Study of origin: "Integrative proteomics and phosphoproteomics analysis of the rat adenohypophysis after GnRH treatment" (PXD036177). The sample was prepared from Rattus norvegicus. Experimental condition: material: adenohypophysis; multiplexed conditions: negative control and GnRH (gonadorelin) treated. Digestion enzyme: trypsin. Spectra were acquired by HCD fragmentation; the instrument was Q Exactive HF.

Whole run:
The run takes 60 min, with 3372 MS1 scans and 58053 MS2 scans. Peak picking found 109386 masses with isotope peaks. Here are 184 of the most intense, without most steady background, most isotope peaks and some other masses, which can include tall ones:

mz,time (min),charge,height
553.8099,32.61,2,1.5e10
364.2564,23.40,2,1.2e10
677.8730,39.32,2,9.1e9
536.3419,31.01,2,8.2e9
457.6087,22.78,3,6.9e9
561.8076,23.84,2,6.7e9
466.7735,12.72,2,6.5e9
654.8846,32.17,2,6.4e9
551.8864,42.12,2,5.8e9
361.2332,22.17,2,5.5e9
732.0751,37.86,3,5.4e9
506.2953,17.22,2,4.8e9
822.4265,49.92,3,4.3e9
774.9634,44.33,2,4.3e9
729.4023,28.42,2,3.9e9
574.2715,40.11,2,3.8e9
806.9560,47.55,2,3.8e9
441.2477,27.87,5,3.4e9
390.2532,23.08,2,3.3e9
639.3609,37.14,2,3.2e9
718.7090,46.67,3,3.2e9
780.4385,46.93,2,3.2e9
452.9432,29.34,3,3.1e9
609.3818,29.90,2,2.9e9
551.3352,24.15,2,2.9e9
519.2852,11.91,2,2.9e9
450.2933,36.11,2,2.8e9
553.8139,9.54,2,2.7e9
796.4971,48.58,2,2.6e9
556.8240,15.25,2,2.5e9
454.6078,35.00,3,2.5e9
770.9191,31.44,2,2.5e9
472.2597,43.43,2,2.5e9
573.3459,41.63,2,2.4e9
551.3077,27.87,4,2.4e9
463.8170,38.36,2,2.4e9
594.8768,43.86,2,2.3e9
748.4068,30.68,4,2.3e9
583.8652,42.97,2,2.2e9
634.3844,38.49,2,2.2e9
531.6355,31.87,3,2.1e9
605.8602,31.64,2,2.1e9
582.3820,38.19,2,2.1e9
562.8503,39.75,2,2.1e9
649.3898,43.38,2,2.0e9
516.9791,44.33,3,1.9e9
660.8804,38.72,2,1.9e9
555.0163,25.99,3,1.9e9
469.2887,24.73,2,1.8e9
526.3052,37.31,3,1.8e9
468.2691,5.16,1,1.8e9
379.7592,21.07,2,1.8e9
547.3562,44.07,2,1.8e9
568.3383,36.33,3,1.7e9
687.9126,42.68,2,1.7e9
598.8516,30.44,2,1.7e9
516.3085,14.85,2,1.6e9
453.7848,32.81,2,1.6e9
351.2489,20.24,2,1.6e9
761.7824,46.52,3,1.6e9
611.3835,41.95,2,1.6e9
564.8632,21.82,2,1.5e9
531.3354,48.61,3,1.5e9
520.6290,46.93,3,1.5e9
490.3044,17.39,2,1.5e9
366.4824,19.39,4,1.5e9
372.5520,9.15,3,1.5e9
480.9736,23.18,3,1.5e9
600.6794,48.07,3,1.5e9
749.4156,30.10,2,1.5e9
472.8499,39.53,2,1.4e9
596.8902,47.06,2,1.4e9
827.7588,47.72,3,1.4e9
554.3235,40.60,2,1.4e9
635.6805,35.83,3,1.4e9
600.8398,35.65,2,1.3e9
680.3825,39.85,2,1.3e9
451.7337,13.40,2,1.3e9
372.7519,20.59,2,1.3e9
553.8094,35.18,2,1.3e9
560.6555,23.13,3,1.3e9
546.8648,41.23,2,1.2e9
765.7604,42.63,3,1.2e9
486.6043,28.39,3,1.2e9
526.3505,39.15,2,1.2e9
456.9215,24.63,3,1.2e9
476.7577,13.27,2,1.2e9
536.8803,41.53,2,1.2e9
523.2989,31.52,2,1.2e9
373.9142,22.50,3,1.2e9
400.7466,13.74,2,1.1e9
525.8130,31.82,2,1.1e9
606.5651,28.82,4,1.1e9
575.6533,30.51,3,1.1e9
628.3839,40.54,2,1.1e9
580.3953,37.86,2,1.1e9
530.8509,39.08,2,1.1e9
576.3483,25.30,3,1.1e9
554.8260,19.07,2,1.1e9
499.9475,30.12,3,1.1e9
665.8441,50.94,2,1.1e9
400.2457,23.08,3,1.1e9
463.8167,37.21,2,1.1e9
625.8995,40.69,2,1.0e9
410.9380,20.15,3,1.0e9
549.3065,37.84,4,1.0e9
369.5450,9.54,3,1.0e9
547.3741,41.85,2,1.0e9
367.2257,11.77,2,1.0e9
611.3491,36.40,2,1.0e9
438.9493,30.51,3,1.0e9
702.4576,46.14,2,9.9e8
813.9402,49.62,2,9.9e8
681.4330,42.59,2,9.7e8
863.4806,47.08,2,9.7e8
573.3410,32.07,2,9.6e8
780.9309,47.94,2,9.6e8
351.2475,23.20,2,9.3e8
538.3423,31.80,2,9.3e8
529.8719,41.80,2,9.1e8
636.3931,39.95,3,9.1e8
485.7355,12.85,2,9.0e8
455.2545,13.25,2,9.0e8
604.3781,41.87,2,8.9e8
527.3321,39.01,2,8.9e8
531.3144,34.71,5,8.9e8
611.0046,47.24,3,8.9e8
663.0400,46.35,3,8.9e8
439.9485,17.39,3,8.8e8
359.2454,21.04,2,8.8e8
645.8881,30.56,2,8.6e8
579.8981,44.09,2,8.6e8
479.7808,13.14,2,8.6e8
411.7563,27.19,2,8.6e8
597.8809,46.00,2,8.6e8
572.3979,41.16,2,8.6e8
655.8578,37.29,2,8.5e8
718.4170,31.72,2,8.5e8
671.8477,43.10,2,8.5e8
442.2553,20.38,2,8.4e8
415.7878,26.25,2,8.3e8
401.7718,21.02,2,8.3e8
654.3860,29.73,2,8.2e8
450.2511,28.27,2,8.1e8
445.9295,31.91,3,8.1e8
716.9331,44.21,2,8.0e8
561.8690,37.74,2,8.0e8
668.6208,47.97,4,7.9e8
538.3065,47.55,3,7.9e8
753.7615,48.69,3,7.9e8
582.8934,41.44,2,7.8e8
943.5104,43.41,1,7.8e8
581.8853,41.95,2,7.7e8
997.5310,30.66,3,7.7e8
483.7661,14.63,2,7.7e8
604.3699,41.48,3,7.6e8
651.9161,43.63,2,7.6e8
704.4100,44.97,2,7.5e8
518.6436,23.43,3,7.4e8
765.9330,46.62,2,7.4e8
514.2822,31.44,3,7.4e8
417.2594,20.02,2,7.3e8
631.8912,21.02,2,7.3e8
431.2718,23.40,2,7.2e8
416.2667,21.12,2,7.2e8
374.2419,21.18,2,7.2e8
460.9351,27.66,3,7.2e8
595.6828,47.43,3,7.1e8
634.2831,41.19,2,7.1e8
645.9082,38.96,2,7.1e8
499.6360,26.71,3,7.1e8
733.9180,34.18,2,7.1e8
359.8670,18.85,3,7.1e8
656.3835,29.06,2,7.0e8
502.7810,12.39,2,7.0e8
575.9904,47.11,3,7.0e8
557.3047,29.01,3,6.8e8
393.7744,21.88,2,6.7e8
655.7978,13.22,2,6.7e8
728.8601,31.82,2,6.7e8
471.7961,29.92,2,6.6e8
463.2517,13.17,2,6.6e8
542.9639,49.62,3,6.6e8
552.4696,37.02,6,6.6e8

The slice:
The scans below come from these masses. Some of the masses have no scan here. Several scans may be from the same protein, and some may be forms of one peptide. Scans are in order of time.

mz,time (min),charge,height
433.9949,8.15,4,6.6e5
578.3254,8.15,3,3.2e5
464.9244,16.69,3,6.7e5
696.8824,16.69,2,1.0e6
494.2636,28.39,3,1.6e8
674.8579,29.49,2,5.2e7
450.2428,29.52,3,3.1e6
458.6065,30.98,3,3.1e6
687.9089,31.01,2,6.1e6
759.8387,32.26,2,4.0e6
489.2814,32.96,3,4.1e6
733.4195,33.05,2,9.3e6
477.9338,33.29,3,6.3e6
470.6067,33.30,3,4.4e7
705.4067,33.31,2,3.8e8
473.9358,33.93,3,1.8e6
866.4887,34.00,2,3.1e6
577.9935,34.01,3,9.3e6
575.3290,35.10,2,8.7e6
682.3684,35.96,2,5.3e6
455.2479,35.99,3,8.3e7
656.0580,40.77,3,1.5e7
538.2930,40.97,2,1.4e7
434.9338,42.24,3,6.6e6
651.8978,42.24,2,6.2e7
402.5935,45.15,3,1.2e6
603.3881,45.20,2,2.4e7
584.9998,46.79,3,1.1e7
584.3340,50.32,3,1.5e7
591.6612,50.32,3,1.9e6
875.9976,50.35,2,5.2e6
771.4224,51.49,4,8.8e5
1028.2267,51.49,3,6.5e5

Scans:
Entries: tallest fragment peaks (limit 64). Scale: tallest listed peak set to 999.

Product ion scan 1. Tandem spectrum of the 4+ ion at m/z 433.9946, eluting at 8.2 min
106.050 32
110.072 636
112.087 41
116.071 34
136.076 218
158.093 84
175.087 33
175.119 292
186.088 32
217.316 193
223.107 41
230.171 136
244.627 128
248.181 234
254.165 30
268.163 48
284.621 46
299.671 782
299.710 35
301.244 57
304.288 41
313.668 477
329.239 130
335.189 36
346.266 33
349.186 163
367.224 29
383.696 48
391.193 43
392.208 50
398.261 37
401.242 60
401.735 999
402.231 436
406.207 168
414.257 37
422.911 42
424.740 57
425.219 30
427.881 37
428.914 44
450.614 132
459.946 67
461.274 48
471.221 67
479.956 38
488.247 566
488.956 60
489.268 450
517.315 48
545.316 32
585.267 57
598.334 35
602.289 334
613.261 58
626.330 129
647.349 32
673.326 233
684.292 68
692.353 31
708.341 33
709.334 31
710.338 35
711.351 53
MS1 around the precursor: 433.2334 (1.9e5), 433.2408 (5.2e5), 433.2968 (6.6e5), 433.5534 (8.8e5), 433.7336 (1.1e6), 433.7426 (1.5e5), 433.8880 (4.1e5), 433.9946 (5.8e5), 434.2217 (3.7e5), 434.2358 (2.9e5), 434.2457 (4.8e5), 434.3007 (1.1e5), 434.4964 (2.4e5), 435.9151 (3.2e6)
Proposed peptide: (+229.16)-K(+229.16)LC(+57.02)RDNPSER, 0.90
From: cGMP-dependent protein kinase (Prkg1, A0A8I6A9E8)
Fragment matches: 112.087 (R-NH3 immonium); 158.093 (y1-NH3); 175.119 (y1); 230.171 (whole tag); 244.627 (y4++); 391.193 (y3); 471.221 (y4-NH3); 488.247 (y4); 585.267 (y5-NH3); 602.289 (y5)

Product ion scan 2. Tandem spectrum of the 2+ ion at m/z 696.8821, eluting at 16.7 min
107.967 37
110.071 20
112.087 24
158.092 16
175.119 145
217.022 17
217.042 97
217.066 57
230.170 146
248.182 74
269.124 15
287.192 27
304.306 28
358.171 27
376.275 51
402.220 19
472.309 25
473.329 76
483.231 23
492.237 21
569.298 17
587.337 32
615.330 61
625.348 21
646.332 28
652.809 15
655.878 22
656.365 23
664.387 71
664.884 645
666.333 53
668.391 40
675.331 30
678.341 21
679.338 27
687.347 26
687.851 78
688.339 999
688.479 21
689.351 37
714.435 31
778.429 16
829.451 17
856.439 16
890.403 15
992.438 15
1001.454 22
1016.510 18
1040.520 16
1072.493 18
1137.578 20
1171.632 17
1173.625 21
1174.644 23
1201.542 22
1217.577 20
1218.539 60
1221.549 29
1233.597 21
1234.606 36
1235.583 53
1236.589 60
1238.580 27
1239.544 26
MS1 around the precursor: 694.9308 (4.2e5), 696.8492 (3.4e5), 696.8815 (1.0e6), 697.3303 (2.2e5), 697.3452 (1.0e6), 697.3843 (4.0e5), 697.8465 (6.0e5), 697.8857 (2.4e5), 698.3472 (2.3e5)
Proposed peptide: (+229.16)-GNVDM(+15.99)SAPK(+229.16), 0.90
From: AHNAK nucleoprotein (Ahnak, A0ABK0LFP9)
Fragment matches: 230.170 (whole tag); 287.192 (b1); 376.275 (y1); 472.309 (a3); 473.329 (y2); 587.337 (a4); 615.330 (b4); 664.884 (precursor-CH4SO++); 714.435 (y5-CH4SO); 778.429 (y5); 856.439 (b7-CH4SO)

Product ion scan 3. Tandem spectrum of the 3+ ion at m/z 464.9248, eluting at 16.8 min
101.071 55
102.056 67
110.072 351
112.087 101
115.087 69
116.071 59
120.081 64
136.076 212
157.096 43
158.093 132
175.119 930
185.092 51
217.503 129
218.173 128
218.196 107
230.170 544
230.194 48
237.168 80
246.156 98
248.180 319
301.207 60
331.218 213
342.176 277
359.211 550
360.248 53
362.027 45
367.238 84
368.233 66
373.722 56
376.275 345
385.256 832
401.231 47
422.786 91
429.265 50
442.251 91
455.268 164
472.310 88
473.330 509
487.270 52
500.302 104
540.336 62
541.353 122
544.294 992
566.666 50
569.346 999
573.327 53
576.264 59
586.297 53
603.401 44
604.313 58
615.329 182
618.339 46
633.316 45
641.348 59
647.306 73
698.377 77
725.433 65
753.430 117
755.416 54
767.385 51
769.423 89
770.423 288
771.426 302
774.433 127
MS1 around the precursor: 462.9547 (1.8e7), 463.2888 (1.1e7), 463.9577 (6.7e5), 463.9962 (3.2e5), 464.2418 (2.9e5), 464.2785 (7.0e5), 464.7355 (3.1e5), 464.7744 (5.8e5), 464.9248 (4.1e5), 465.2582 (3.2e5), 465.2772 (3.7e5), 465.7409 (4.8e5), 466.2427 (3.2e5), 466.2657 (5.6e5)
Same neutral mass as scan 2, in a different charge state and at about the same time. Recurring here: that scan's b4, y1 and y2.
Proposed peptide: (+229.16)-GNVDM(+15.99)SAPK(+229.16), 0.90
From: AHNAK nucleoprotein (Ahnak, A0ABK0LFP9)
Fragment matches: 230.170 (whole tag); 237.168 (y2++); 376.275 (y1); 401.231 (b2); 472.310 (a3); 473.330 (y2); 500.302 (b3); 615.329 (b4)

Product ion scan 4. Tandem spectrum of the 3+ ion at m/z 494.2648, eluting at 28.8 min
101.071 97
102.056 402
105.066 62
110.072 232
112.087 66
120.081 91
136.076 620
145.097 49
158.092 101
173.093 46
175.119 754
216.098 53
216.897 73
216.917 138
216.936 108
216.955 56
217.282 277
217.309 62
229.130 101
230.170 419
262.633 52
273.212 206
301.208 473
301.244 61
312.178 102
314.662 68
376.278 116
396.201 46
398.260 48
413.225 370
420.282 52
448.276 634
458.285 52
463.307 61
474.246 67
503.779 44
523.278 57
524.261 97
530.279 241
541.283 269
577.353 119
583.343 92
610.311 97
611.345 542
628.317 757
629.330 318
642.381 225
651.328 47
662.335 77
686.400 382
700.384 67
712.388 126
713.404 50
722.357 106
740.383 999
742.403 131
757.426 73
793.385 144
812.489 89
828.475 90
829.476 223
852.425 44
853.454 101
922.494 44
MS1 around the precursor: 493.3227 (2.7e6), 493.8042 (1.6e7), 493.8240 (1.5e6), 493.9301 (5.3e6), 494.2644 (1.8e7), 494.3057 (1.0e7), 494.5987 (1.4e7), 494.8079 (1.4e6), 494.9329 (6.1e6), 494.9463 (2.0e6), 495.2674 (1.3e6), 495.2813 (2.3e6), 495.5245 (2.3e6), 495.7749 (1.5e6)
Proposed peptide: (+229.16)-AFYELSQTHR, 0.99
From: PRKCA-binding protein (Pick1, Q9EP80)
Fragment matches: 101.071 (Q immonium); 102.056 (E immonium); 110.072 (H immonium); 112.087 (R-NH3 immonium); 120.081 (F immonium); 136.076 (Y immonium); 158.092 (y1-NH3); 175.119 (y1); 216.098 (internal SQ); 230.170 (whole tag); 262.633 (y4-NH3++); 273.212 (a1); 301.208 (b1); 312.178 (y2); 314.662 (y5++); 396.201 (y3-NH3); 413.225 (y3); 420.282 (a2); 448.276 (b2); 523.278 (y4-H2O); 524.261 (y4-NH3); 541.283 (y4); 583.343 (a3); 610.311 (y5-H2O); 611.345 (b3); 628.317 (y5); 712.388 (a4); 740.383 (b4); 852.425 (y7-H2O); 922.494 (b6-H2O)

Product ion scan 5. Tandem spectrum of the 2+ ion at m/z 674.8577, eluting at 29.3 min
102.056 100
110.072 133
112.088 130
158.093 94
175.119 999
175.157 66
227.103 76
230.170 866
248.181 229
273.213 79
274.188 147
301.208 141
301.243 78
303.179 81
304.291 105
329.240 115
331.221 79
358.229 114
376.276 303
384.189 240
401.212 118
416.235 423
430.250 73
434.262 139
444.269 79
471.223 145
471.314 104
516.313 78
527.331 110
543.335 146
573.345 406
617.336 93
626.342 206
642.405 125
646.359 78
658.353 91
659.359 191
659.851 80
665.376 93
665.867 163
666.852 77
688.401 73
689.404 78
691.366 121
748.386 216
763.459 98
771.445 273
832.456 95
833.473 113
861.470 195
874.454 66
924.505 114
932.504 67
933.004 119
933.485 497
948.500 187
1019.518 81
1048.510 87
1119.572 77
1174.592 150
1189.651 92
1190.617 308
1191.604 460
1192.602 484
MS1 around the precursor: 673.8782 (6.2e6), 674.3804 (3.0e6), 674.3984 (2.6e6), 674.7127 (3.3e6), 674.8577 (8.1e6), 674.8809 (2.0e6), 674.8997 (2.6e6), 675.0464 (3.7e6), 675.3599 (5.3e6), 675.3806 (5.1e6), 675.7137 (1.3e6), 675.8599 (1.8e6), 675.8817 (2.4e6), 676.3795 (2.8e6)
Proposed peptide: (+229.16)-ADFQGISPER, 0.99
From: Dolichyl-diphosphooligosaccharide--protein glycosyltransferase subunit DAD1 (Dad1, P61805)
Fragment matches: 102.056 (E immonium); 112.088 (R-NH3 immonium); 158.093 (y1-NH3); 175.119 (y1); 230.170 (whole tag); 273.213 (a1); 301.208 (b1); 384.189 (y3-NH3); 401.212 (y3); 416.235 (b2); 471.223 (y4-NH3); 658.353 (y6); 691.366 (b4); 748.386 (b5); 833.473 (a6); 861.470 (b6); 933.485 (y8); 948.500 (b7); 1048.510 (y9); 1174.592 (b9)
Likely also present: (+229.16)-EALVEPASESPRPALAR (3+, m/z 674.71): 430.250 (b2); 527.331 (y5); 543.335 (b3); 642.405 (b4); 771.445 (b5)

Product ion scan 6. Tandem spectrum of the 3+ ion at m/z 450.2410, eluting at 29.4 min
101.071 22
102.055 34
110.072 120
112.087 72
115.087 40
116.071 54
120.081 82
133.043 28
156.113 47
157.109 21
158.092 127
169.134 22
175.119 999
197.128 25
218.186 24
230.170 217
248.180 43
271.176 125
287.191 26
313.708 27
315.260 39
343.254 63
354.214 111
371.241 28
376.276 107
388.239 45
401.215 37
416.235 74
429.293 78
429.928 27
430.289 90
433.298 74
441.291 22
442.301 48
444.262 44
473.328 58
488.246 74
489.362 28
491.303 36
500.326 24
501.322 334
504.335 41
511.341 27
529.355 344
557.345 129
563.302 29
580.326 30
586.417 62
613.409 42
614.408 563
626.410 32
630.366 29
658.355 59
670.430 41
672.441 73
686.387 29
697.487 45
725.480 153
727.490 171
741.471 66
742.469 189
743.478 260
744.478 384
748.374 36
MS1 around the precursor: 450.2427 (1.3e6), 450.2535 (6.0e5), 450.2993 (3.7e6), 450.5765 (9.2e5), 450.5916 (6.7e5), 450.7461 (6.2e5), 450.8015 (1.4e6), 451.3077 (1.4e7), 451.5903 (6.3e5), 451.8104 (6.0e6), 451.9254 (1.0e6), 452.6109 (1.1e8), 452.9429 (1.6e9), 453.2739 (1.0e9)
Same neutral mass as scan 5, at another charge and at about the same time. Shared peaks include that scan's b2, y1, y3 and y6.
Proposed peptide: (+229.16)-ADFQGISPER, 0.99
From: Dolichyl-diphosphooligosaccharide--protein glycosyltransferase subunit DAD1 (Dad1, P61805)
Fragment matches: 101.071 (Q immonium); 102.055 (E immonium); 112.087 (R-NH3 immonium); 120.081 (F immonium); 157.109 (y1-H2O); 158.092 (y1-NH3); 175.119 (y1); 230.170 (whole tag); 388.239 (a2); 401.215 (y3); 416.235 (b2); 488.246 (y4); 563.302 (b3); 658.355 (y6)

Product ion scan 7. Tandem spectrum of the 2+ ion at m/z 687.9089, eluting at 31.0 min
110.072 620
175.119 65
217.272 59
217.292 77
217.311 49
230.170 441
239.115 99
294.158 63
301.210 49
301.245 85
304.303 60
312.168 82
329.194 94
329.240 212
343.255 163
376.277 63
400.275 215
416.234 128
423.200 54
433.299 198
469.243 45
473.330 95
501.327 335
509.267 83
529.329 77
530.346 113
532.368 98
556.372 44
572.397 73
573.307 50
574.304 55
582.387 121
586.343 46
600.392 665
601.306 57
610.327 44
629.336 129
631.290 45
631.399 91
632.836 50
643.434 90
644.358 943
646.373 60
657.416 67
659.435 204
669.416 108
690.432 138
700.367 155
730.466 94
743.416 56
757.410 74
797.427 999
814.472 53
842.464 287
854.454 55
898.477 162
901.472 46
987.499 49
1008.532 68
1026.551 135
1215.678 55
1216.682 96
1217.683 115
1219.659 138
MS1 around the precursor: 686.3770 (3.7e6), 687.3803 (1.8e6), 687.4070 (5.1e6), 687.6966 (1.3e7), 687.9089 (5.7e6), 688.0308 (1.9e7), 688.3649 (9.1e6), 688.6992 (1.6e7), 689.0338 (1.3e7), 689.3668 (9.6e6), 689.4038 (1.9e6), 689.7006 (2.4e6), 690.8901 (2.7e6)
Proposed peptide: (+229.16)-ADLDVTGPK(+229.16) as its M+1 isotope, 0.99
From: AHNAK nucleoprotein (Ahnak, A0ABK0LFP9)
Fragment matches: 230.170 (whole tag); 301.210 (b1); 376.277 (y1); 416.234 (b2); 473.330 (y2); 501.327 (a3); 530.346 (y3); 631.399 (y4); 644.358 (b4); 730.466 (y5); 743.416 (b5); 901.472 (b7)

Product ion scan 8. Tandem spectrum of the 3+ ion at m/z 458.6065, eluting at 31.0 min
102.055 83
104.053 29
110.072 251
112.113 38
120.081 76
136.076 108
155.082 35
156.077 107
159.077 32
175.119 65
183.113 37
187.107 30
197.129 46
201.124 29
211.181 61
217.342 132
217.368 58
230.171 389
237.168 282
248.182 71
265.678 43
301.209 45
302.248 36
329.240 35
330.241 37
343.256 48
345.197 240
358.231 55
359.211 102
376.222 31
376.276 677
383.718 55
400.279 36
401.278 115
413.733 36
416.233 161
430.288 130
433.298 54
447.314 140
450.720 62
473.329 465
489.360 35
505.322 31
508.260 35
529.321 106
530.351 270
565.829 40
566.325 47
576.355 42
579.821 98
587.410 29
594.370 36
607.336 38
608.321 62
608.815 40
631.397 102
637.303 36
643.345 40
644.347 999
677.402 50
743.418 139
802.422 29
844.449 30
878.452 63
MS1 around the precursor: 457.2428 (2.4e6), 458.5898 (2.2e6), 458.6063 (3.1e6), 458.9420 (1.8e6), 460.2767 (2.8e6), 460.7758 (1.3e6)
Proposed peptide: (+229.16)-ADLDVTGPK(+229.16), 0.99
From: AHNAK nucleoprotein (Ahnak, A0ABK0LFP9)
Fragment matches: 155.082 (internal GP); 159.077 (internal TG); 183.113 (internal VT-H2O); 201.124 (internal VT); 230.171 (whole tag); 237.168 (y2++); 265.678 (y3++); 301.209 (b1); 376.276 (y1); 416.233 (b2); 473.329 (y2); 529.321 (b3); 530.351 (y3); 631.397 (y4); 644.347 (b4); 743.418 (b5)

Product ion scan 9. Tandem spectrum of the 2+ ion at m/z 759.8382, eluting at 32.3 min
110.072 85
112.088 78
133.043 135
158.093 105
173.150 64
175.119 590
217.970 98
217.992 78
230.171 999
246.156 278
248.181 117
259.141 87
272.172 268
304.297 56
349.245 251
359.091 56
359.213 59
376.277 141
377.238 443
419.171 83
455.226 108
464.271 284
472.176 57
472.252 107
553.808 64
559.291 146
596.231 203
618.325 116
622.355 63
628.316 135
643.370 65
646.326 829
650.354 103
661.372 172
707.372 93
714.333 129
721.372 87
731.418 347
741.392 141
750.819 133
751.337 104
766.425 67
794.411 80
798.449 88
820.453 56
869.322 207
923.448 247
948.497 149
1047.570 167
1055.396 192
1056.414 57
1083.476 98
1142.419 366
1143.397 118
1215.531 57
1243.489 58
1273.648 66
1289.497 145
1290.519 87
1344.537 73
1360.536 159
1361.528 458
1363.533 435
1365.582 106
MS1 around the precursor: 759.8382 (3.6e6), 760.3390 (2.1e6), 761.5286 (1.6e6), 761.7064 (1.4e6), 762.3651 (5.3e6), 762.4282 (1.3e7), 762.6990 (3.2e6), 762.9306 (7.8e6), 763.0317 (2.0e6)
Proposed peptide: (+229.16)-FSWGSEC(+57.02)C(+57.02)TR, 0.99
From: Small ribosomal subunit protein eS8 (Rps8, P62243)
Fragment matches: 112.088 (R-NH3 immonium); 133.043 (C(cam) immonium); 158.093 (y1-NH3); 175.119 (y1); 230.171 (whole tag); 259.141 (y2-NH3); 349.245 (a1); 377.238 (b1); 419.171 (y3-NH3); 464.271 (b2); 596.231 (y4); 622.355 (a3); 650.354 (b3); 707.372 (b4); 750.819 (precursor-H2O++); 751.337 (precursor-NH3++); 794.411 (b5); 869.322 (y7); 923.448 (b6); 1055.396 (y8); 1083.476 (b7); 1142.419 (y9); 1243.489 (b8); 1344.537 (b9)

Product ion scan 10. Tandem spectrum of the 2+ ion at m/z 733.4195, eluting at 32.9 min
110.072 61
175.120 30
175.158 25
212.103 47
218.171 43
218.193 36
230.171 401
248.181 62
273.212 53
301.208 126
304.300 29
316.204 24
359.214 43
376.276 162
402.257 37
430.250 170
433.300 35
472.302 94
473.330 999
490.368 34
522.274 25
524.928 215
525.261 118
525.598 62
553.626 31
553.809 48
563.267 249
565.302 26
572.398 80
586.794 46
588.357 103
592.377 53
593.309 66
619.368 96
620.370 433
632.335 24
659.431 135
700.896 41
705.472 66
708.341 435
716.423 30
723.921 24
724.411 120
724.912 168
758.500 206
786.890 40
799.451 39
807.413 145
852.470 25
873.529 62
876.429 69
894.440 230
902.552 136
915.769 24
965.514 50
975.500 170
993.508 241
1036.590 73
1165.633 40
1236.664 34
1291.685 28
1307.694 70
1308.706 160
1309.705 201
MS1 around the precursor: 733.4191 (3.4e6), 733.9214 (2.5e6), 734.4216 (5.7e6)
Proposed peptide: (+229.16)-AEYDVSVPK(+229.16), 0.99
From: AHNAK nucleoprotein (Ahnak, A0ABK0LFP9)
Fragment matches: 230.171 (whole tag); 273.212 (a1); 301.208 (b1); 376.276 (y1); 402.257 (a2); 430.250 (b2); 473.330 (y2); 572.398 (y3); 593.309 (b3); 659.431 (y4); 708.341 (b4); 724.411 (precursor-H2O++); 724.912 (precursor-NH3++); 758.500 (y5); 807.413 (b5); 873.529 (y6); 876.429 (b6-H2O); 894.440 (b6); 965.514 (a7); 975.500 (b7-H2O); 993.508 (b7); 1036.590 (y7); 1165.633 (y8)

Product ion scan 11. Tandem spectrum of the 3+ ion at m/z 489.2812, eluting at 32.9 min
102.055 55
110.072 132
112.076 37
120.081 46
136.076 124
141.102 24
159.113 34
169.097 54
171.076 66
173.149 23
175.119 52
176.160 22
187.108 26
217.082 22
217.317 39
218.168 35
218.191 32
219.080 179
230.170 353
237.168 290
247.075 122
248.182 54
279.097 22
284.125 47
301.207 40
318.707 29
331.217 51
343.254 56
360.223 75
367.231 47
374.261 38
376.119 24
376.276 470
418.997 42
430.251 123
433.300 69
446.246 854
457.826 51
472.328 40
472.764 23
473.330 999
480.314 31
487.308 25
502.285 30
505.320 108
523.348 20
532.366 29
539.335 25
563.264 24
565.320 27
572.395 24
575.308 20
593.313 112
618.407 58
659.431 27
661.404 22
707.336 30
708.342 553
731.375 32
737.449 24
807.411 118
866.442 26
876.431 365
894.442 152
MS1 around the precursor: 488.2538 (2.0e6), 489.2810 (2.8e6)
Same neutral mass as scan 10, in a different charge state and at about the same time. Shared peaks include scan 10's b3, b4, b5, b6, y1, y2, y3 and y4.
Proposed peptide: (+229.16)-AEYDVSVPK(+229.16), 0.99
From: AHNAK nucleoprotein (Ahnak, A0ABK0LFP9)
Fragment matches: 102.055 (E immonium); 136.076 (Y immonium); 159.113 (internal VS-CO); 169.097 (internal VS-H2O); 187.108 (internal VS); 230.170 (whole tag); 237.168 (y2++); 279.097 (internal YD); 301.207 (b1); 376.276 (y1); 430.251 (b2); 473.330 (y2); 565.320 (a3); 572.395 (y3); 575.308 (b3-H2O); 593.313 (b3); 659.431 (y4); 708.342 (b4); 807.411 (b5); 866.442 (a6); 876.431 (b6-H2O); 894.442 (b6)

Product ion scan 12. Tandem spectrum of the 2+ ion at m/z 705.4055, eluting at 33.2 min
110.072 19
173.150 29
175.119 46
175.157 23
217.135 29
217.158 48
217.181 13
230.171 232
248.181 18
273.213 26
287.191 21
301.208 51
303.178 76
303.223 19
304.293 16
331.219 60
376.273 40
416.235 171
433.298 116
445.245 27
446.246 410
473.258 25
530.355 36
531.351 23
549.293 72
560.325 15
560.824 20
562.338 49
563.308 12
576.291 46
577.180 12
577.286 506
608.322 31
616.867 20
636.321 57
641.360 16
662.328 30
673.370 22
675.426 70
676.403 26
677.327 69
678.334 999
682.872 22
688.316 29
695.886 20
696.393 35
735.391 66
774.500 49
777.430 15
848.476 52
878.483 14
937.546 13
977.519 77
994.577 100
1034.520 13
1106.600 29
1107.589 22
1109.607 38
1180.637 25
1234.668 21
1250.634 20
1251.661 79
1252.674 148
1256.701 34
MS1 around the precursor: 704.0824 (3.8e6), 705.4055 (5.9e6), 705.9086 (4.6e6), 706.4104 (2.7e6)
Proposed peptide: (+229.16)-ADGYVLEGK(+229.16), 0.99
From: Small ribosomal subunit protein eS8 (Rps8, P62243)
Fragment matches: 230.171 (whole tag); 273.213 (a1); 301.208 (b1); 376.273 (y1); 416.235 (b2); 433.298 (y2); 473.258 (b3); 562.338 (y3); 608.322 (a4); 636.321 (b4); 675.426 (y4); 696.393 (precursor-H2O++); 735.391 (b5); 774.500 (y5); 848.476 (b6); 937.546 (y6); 977.519 (b7); 994.577 (y7); 1109.607 (y8)

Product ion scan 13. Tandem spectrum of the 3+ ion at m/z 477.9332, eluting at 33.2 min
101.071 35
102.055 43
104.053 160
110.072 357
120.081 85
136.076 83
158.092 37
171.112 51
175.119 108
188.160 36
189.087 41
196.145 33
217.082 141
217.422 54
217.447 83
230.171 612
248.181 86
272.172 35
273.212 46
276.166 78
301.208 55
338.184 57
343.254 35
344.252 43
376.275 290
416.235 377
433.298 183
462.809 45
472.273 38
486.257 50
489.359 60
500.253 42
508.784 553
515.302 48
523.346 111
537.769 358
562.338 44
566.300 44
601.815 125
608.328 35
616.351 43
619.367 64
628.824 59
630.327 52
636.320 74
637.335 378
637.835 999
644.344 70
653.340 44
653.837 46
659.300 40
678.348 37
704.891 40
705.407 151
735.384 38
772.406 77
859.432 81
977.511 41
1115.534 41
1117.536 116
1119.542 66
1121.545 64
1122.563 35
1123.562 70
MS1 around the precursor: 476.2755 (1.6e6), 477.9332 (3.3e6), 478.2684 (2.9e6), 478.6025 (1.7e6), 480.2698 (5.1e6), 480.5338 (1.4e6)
Compared with scan 12, this peptide measures about 21.98 Da heavier. The peaks in common include scan 12's b1, b2, b4, b5, y1 and y2.
Proposed peptide: (+229.16)-ADGYVLEGK(+229.16) with a sodium ion in place of a proton (+21.982 Da); the site is not settled, 0.90
From: Small ribosomal subunit protein eS8 (Rps8, P62243)
Fragment matches: 136.076 (Y immonium); 230.171 (whole tag); 273.212 (a1); 301.208 (b1); 376.275 (y1); 416.235 (b2); 433.298 (y2); 508.784 (y7++); 566.300 (y8++); 608.328 (a4); 636.320 (b4); 735.384 (b5)

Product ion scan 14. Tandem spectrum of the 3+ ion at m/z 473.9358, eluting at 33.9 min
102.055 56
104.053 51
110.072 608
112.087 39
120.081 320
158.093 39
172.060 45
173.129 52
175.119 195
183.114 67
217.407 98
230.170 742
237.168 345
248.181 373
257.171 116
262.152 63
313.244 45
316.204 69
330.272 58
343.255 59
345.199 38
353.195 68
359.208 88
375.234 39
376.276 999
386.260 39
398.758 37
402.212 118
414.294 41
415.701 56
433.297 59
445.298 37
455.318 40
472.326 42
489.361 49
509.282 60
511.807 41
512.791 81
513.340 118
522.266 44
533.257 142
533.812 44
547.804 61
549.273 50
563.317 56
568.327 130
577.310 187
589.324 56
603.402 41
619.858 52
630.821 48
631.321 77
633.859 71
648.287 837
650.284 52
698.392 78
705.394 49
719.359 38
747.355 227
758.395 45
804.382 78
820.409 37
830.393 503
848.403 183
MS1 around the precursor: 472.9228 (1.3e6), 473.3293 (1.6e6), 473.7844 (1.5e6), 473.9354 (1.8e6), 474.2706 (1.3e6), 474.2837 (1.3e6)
Proposed peptide: (+229.16)-GDMDVTVPK(+229.16), 0.98
From: AHNAK nucleoprotein (Ahnak, A0ABK0LFP9)
Fragment matches: 104.053 (M immonium); 230.170 (whole tag); 237.168 (y2++); 376.276 (y1); 455.318 (y2-H2O); 533.257 (b3); 648.287 (b4); 719.359 (a5); 747.355 (b5); 820.409 (a6); 830.393 (b6-H2O); 848.403 (b6)

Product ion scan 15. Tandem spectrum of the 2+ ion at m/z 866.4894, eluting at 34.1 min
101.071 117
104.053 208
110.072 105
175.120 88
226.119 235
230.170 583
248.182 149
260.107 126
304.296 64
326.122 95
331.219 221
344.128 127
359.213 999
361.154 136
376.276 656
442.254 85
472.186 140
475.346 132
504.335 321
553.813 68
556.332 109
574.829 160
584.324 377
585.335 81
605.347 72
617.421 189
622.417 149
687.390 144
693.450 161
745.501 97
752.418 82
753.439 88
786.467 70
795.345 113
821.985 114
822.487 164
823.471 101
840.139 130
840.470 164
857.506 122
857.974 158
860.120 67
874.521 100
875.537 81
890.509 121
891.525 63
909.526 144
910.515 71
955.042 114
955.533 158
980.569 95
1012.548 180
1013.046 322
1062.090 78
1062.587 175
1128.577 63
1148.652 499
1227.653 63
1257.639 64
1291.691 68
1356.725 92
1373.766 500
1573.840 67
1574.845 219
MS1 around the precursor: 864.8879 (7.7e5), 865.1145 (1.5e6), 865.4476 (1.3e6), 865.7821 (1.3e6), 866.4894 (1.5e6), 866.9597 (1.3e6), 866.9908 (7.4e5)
Proposed peptide: (+229.16)-EPQPAASEAFVK(+229.16), 0.99
From: PRKCA-binding protein (Pick1, Q9EP80)
Fragment matches: 101.071 (Q immonium); 226.119 (internal PQ); 230.170 (whole tag); 331.219 (a1); 359.213 (b1); 376.276 (y1); 475.346 (y2); 556.332 (a3); 574.829 (y9++); 584.324 (b3); 622.417 (y3); 687.390 (y11++); 693.450 (y4); 752.418 (b5); 822.487 (y5); 857.974 (precursor-NH3++); 891.525 (y6-H2O); 909.526 (y6); 980.569 (y7); 1148.652 (y9); 1257.639 (b10); 1356.725 (b11); 1373.766 (y11)

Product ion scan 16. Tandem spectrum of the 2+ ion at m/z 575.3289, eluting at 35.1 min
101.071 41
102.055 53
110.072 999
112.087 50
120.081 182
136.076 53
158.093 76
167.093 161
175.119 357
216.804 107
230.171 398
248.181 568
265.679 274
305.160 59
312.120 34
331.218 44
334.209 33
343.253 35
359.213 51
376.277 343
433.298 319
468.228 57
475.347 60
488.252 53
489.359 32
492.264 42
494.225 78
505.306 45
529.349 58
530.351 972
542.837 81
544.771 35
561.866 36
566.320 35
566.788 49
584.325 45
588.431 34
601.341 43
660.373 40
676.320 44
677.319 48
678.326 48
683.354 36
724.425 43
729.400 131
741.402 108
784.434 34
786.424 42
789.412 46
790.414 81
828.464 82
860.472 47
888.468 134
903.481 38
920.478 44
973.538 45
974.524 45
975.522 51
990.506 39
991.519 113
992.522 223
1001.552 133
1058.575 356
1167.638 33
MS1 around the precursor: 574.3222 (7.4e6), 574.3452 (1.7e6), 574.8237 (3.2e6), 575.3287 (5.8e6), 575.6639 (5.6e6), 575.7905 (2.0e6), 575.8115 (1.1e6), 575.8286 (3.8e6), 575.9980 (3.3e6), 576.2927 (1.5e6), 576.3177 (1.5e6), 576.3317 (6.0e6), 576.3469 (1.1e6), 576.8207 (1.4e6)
Proposed peptide: (+229.16)-EELQVFR, 0.80 or (+229.16)-EEIQVFR, 0.05
Mass alone cannot separate the I and L versions.
From: WD repeat domain 33 (Wdr33, A0ABK0M9S0)
Fragment matches under the best match: 101.071 (Q immonium); 102.055 (E immonium); 112.087 (R-NH3 immonium); 120.081 (F immonium); 158.093 (y1-NH3); 175.119 (y1); 230.171 (whole tag); 305.160 (y2-NH3); 331.218 (a1); 359.213 (b1); 488.252 (b2); 566.320 (precursor-H2O++); 601.341 (b3); 729.400 (b4); 828.464 (b5); 975.522 (b6)

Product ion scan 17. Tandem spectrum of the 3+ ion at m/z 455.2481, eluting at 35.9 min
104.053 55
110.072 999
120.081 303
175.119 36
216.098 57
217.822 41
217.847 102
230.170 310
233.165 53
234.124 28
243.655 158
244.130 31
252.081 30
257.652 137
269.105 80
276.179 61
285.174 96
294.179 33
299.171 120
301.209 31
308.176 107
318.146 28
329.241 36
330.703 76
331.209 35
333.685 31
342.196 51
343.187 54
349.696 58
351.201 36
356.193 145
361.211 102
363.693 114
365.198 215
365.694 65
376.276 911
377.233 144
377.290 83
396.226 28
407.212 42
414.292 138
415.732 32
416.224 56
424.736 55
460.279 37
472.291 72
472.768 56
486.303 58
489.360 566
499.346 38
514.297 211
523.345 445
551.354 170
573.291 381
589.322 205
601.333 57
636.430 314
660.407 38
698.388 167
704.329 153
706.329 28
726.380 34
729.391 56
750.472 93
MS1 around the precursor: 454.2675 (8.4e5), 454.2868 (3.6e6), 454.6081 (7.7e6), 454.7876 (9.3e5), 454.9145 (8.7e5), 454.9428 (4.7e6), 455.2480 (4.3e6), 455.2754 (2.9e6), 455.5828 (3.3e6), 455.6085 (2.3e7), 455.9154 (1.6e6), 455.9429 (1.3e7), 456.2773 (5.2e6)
Proposed peptide: (+229.16)-MPDMHFK(+229.16), 0.99
From: AHNAK nucleoprotein (Ahnak, A0ABK0LFP9)
Fragment matches: 104.053 (M immonium); 110.072 (H immonium); 120.081 (F immonium); 230.170 (whole tag); 269.105 (internal MH); 330.703 (y3++); 361.211 (b1); 376.276 (y1); 396.226 (y4++); 523.345 (y2); 573.291 (b3); 660.407 (y3); 704.329 (b4)

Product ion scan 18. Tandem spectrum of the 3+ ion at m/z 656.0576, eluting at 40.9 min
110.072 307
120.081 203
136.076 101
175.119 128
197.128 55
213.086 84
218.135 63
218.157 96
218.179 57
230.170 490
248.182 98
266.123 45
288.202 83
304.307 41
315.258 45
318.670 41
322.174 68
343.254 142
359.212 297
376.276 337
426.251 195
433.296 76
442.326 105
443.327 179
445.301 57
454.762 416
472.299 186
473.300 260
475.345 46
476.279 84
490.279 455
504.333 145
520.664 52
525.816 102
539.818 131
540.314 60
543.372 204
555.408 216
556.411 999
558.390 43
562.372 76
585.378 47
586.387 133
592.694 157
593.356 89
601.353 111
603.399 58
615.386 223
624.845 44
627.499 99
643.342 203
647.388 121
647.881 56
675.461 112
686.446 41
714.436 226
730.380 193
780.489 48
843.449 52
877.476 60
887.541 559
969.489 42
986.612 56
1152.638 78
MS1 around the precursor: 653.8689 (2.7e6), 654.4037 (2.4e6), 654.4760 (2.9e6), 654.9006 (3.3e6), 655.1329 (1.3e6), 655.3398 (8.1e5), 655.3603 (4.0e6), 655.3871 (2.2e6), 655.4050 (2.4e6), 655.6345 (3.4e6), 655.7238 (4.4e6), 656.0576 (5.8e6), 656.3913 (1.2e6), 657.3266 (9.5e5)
Proposed peptide: (+229.16)-GSGIGLHGAVPDLSVK(+229.16) as its M+1 isotope, 0.99
From: AHNAK nucleoprotein (Ahnak, A0ABK0LFP9)
Fragment matches: 110.072 (H immonium); 230.170 (whole tag); 266.123 (internal HGA); 376.276 (y1); 426.251 (b7++); 454.762 (b8++); 475.345 (y2); 490.279 (b9++); 539.818 (b10++); 562.372 (y3); 601.353 (b5); 675.461 (y4); 714.436 (b6); 887.541 (y6); 986.612 (y7)

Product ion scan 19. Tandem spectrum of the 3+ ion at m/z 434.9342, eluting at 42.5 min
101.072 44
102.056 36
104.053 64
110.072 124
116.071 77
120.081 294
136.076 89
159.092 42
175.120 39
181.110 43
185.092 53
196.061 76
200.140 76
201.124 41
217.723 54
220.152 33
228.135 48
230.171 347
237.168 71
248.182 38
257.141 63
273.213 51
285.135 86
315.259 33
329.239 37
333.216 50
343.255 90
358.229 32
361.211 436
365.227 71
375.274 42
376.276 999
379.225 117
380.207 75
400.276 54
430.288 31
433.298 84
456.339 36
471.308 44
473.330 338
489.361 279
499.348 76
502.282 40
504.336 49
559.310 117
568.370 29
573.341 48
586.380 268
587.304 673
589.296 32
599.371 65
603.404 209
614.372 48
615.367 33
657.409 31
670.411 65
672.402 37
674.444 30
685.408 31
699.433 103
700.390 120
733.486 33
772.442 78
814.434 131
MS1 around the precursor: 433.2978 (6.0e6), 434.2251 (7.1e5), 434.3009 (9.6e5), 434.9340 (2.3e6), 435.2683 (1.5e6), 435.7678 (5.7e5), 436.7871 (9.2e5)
Proposed peptide: (+229.16)-MPEINIK(+229.16), 0.99
From: AHNAK nucleoprotein (Ahnak, A0ABK0LFP9)
Fragment matches: 102.056 (E immonium); 104.053 (M immonium); 200.140 (internal IN-CO); 228.135 (internal IN); 230.171 (whole tag); 333.216 (a1); 361.211 (b1); 376.276 (y1); 489.361 (y2); 559.310 (a3); 586.380 (y3-NH3); 587.304 (b3); 603.404 (y3); 700.390 (b4); 814.434 (b5)

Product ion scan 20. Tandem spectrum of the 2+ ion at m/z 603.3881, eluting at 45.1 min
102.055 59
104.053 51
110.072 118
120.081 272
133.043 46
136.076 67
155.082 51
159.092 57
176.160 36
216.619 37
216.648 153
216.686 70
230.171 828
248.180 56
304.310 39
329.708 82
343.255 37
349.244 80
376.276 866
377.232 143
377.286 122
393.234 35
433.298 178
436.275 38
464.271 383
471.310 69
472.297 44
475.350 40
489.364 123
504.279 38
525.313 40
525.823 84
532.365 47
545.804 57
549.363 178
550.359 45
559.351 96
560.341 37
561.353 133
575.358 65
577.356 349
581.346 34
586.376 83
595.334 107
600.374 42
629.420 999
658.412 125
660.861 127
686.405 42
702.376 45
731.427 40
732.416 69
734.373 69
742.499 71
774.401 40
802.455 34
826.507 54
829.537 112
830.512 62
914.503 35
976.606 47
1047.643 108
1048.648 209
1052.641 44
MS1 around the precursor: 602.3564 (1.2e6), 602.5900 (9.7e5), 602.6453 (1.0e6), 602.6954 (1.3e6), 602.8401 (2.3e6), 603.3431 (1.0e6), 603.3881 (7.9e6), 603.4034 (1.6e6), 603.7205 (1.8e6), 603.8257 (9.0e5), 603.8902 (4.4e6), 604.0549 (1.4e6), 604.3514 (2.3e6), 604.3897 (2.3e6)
Proposed peptide: (+229.16)-FSIPGVK(+229.16), 0.99
From: AHNAK nucleoprotein (Ahnak, A0ABK0LFP9)
Fragment matches: 120.081 (F immonium); 155.082 (internal PG); 230.171 (whole tag); 349.244 (a1); 376.276 (y1); 436.275 (a2); 464.271 (b2); 475.350 (y2); 532.365 (y3); 549.363 (a3); 559.351 (b3-H2O); 577.356 (b3); 629.420 (y4); 731.427 (b5); 742.499 (y5); 829.537 (y6)

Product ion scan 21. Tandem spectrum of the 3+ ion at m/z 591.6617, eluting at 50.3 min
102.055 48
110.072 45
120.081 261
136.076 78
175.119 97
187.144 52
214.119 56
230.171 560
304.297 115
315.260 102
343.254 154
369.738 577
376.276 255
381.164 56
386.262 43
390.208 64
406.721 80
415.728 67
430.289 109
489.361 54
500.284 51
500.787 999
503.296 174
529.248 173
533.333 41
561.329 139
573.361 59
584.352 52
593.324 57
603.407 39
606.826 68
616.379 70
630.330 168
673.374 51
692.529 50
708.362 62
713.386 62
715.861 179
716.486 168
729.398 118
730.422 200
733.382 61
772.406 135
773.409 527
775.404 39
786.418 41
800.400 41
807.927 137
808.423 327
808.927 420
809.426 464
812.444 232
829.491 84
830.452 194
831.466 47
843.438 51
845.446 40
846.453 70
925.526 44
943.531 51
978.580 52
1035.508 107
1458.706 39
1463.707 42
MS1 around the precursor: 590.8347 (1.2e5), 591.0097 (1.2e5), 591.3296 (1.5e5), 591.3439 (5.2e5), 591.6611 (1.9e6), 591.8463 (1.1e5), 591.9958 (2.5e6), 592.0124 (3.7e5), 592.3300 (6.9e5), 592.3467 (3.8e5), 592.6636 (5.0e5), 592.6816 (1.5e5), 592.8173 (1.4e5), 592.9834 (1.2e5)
Proposed peptide: (+229.16)-ISMPDFDLNLK(+229.16) plus a sodium ion in place of a proton (+21.982 Da), site not determined, 0.90
From: AHNAK nucleoprotein (Ahnak, A0ABK0LFP9)
Fragment matches: 120.081 (F immonium); 230.171 (whole tag); 315.260 (a1); 343.254 (b1); 376.276 (y1); 430.289 (b2); 489.361 (y2); 500.787 (y6++); 533.333 (a3); 561.329 (b3); 603.407 (y3); 606.826 (y8++); 715.861 (y10++); 716.486 (y4); 773.409 (b5)

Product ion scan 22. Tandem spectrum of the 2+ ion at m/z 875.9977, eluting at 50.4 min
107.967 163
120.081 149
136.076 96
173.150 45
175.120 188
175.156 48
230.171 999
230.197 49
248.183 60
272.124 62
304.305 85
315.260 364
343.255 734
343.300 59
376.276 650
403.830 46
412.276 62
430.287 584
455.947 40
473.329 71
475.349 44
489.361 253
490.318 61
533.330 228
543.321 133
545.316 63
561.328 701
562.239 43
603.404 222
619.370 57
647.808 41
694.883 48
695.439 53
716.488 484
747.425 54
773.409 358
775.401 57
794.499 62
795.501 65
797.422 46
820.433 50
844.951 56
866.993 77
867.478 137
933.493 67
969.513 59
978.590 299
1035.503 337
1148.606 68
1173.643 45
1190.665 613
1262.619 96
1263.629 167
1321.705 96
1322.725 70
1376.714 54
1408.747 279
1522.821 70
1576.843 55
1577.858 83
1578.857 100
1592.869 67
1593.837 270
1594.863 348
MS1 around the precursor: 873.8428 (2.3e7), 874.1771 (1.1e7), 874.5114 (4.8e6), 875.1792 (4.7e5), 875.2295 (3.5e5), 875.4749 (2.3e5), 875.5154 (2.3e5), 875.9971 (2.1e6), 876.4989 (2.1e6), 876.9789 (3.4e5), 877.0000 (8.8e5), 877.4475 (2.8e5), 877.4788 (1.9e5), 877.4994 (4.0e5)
Against scan 21, the neutral mass is about 21.98 Da lighter. Recurring here: that scan's b1, b2, b3, b5, y1, y2, y3 and y4.
Proposed peptide: (+229.16)-ISMPDFDLNLK(+229.16), 0.99
From: AHNAK nucleoprotein (Ahnak, A0ABK0LFP9)
Fragment matches: 120.081 (F immonium); 230.171 (whole tag); 315.260 (a1); 343.255 (b1); 376.276 (y1); 412.276 (b2-H2O); 430.287 (b2); 489.361 (y2); 533.330 (a3); 543.321 (b3-H2O); 561.328 (b3); 603.404 (y3); 716.488 (y4); 773.409 (b5); 866.993 (precursor-H2O++); 867.478 (precursor-NH3++); 978.590 (y6); 1035.503 (b7); 1173.643 (y8-NH3); 1190.665 (y8); 1321.705 (y9); 1408.747 (y10)

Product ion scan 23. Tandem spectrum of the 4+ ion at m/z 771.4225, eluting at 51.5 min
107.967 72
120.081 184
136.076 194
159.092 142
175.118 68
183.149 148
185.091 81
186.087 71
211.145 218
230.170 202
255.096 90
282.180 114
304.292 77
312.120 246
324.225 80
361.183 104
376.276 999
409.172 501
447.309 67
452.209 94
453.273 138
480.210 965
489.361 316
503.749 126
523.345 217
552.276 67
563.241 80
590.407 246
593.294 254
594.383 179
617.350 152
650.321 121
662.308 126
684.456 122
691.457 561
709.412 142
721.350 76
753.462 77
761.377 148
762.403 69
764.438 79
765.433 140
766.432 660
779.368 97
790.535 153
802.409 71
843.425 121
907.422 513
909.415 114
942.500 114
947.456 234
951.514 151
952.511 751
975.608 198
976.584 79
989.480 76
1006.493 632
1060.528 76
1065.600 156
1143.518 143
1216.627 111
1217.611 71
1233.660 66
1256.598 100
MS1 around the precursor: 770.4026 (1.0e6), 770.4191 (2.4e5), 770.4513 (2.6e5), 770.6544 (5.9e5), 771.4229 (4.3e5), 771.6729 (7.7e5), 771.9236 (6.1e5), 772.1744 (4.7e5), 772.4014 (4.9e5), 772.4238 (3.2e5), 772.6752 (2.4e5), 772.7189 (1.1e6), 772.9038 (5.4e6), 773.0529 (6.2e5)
Proposed peptide: (+229.16)-M(+15.99)C(+57.02)LAADVPLIESGTAGYLGQVTTIK(+229.16), 0.90
From: SUMO-activating enzyme subunit 2 (Uba2, B1WC32)
Fragment matches: 136.076 (Y immonium); 230.170 (whole tag); 376.276 (y1); 453.273 (internal PLIE); 489.361 (y2); 590.407 (y3); 650.321 (b3); 691.457 (y4); 721.350 (b4); 790.535 (y5); 843.425 (b6-CH4SO); 907.422 (b6); 975.608 (y7); 1006.493 (b7); 1216.627 (b9)

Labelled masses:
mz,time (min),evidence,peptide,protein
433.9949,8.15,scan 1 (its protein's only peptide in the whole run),(+229.16)-K(+229.16)LC(+57.02)RDNPSER,Prkg1 (rests on one peptide)
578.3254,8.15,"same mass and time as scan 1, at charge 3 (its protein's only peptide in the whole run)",(+229.16)-K(+229.16)LC(+57.02)RDNPSER,Prkg1 (rests on one peptide)
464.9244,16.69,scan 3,(+229.16)-GNVDM(+15.99)SAPK(+229.16),Ahnak
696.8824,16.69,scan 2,(+229.16)-GNVDM(+15.99)SAPK(+229.16),Ahnak
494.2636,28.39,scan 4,(+229.16)-AFYELSQTHR,Pick1
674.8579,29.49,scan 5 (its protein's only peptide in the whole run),(+229.16)-ADFQGISPER,Dad1 (rests on one peptide)
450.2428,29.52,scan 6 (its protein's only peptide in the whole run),(+229.16)-ADFQGISPER,Dad1 (rests on one peptide)
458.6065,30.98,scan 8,(+229.16)-ADLDVTGPK(+229.16),Ahnak
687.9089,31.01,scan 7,(+229.16)-ADLDVTGPK(+229.16) as its M+1 isotope,Ahnak
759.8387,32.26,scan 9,(+229.16)-FSWGSEC(+57.02)C(+57.02)TR,Rps8
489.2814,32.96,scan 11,(+229.16)-AEYDVSVPK(+229.16),Ahnak
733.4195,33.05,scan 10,(+229.16)-AEYDVSVPK(+229.16),Ahnak
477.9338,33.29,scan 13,(+229.16)-ADGYVLEGK(+229.16) + a sodium ion in place of a proton (+21.982 Da) (site open),Rps8
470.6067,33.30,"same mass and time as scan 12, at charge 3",(+229.16)-ADGYVLEGK(+229.16),Rps8
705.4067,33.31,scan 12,(+229.16)-ADGYVLEGK(+229.16),Rps8
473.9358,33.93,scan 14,(+229.16)-GDMDVTVPK(+229.16),Ahnak
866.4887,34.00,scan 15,(+229.16)-EPQPAASEAFVK(+229.16),Pick1
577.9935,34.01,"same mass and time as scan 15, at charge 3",(+229.16)-EPQPAASEAFVK(+229.16),Pick1
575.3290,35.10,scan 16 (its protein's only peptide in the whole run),(+229.16)-EELQVFR (I or L uncertain),Wdr33 (rests on one peptide)
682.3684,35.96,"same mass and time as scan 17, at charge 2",(+229.16)-MPDMHFK(+229.16),Ahnak
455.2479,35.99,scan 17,(+229.16)-MPDMHFK(+229.16),Ahnak
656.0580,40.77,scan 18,(+229.16)-GSGIGLHGAVPDLSVK(+229.16) as its M+1 isotope,Ahnak
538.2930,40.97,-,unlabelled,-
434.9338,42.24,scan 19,(+229.16)-MPEINIK(+229.16),Ahnak
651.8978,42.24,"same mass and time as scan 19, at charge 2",(+229.16)-MPEINIK(+229.16),Ahnak
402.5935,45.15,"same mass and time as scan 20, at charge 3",(+229.16)-FSIPGVK(+229.16),Ahnak
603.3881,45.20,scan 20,(+229.16)-FSIPGVK(+229.16),Ahnak
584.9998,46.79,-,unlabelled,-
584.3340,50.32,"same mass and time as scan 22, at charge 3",(+229.16)-ISMPDFDLNLK(+229.16),Ahnak
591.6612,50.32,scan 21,(+229.16)-ISMPDFDLNLK(+229.16) with a sodium ion in place of a proton (+21.982 Da); the site is not settled,Ahnak
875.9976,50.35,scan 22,(+229.16)-ISMPDFDLNLK(+229.16),Ahnak
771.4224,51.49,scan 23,(+229.16)-M(+15.99)C(+57.02)LAADVPLIESGTAGYLGQVTTIK(+229.16),Uba2
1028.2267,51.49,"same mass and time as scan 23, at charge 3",(+229.16)-M(+15.99)C(+57.02)LAADVPLIESGTAGYLGQVTTIK(+229.16),Uba2

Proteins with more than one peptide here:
- Scans 2, 3, 7, 8, 10, 11, 14, 17, 18, 19, 20, 21 and 22: 9 peptides of AHNAK nucleoprotein (Ahnak, A0ABK0LFP9). These scans cover residues 668-674, 1113-1121, 1208-1214, 1346-1356, 1618-1626, 2013-2021, 4082-4090, 4639-4645 and 5324-5339 of its 5678 residues.
- Scans 4 and 15: 2 peptides of PRKCA-binding protein (Pick1, Q9EP80). These scans cover residues 176-185 and 198-209 of its 416 residues.
- Scans 9, 12 and 13: 2 peptides of Small ribosomal subunit protein eS8 (Rps8, P62243). These scans cover residues 65-74 and 185-193 of its 208 residues.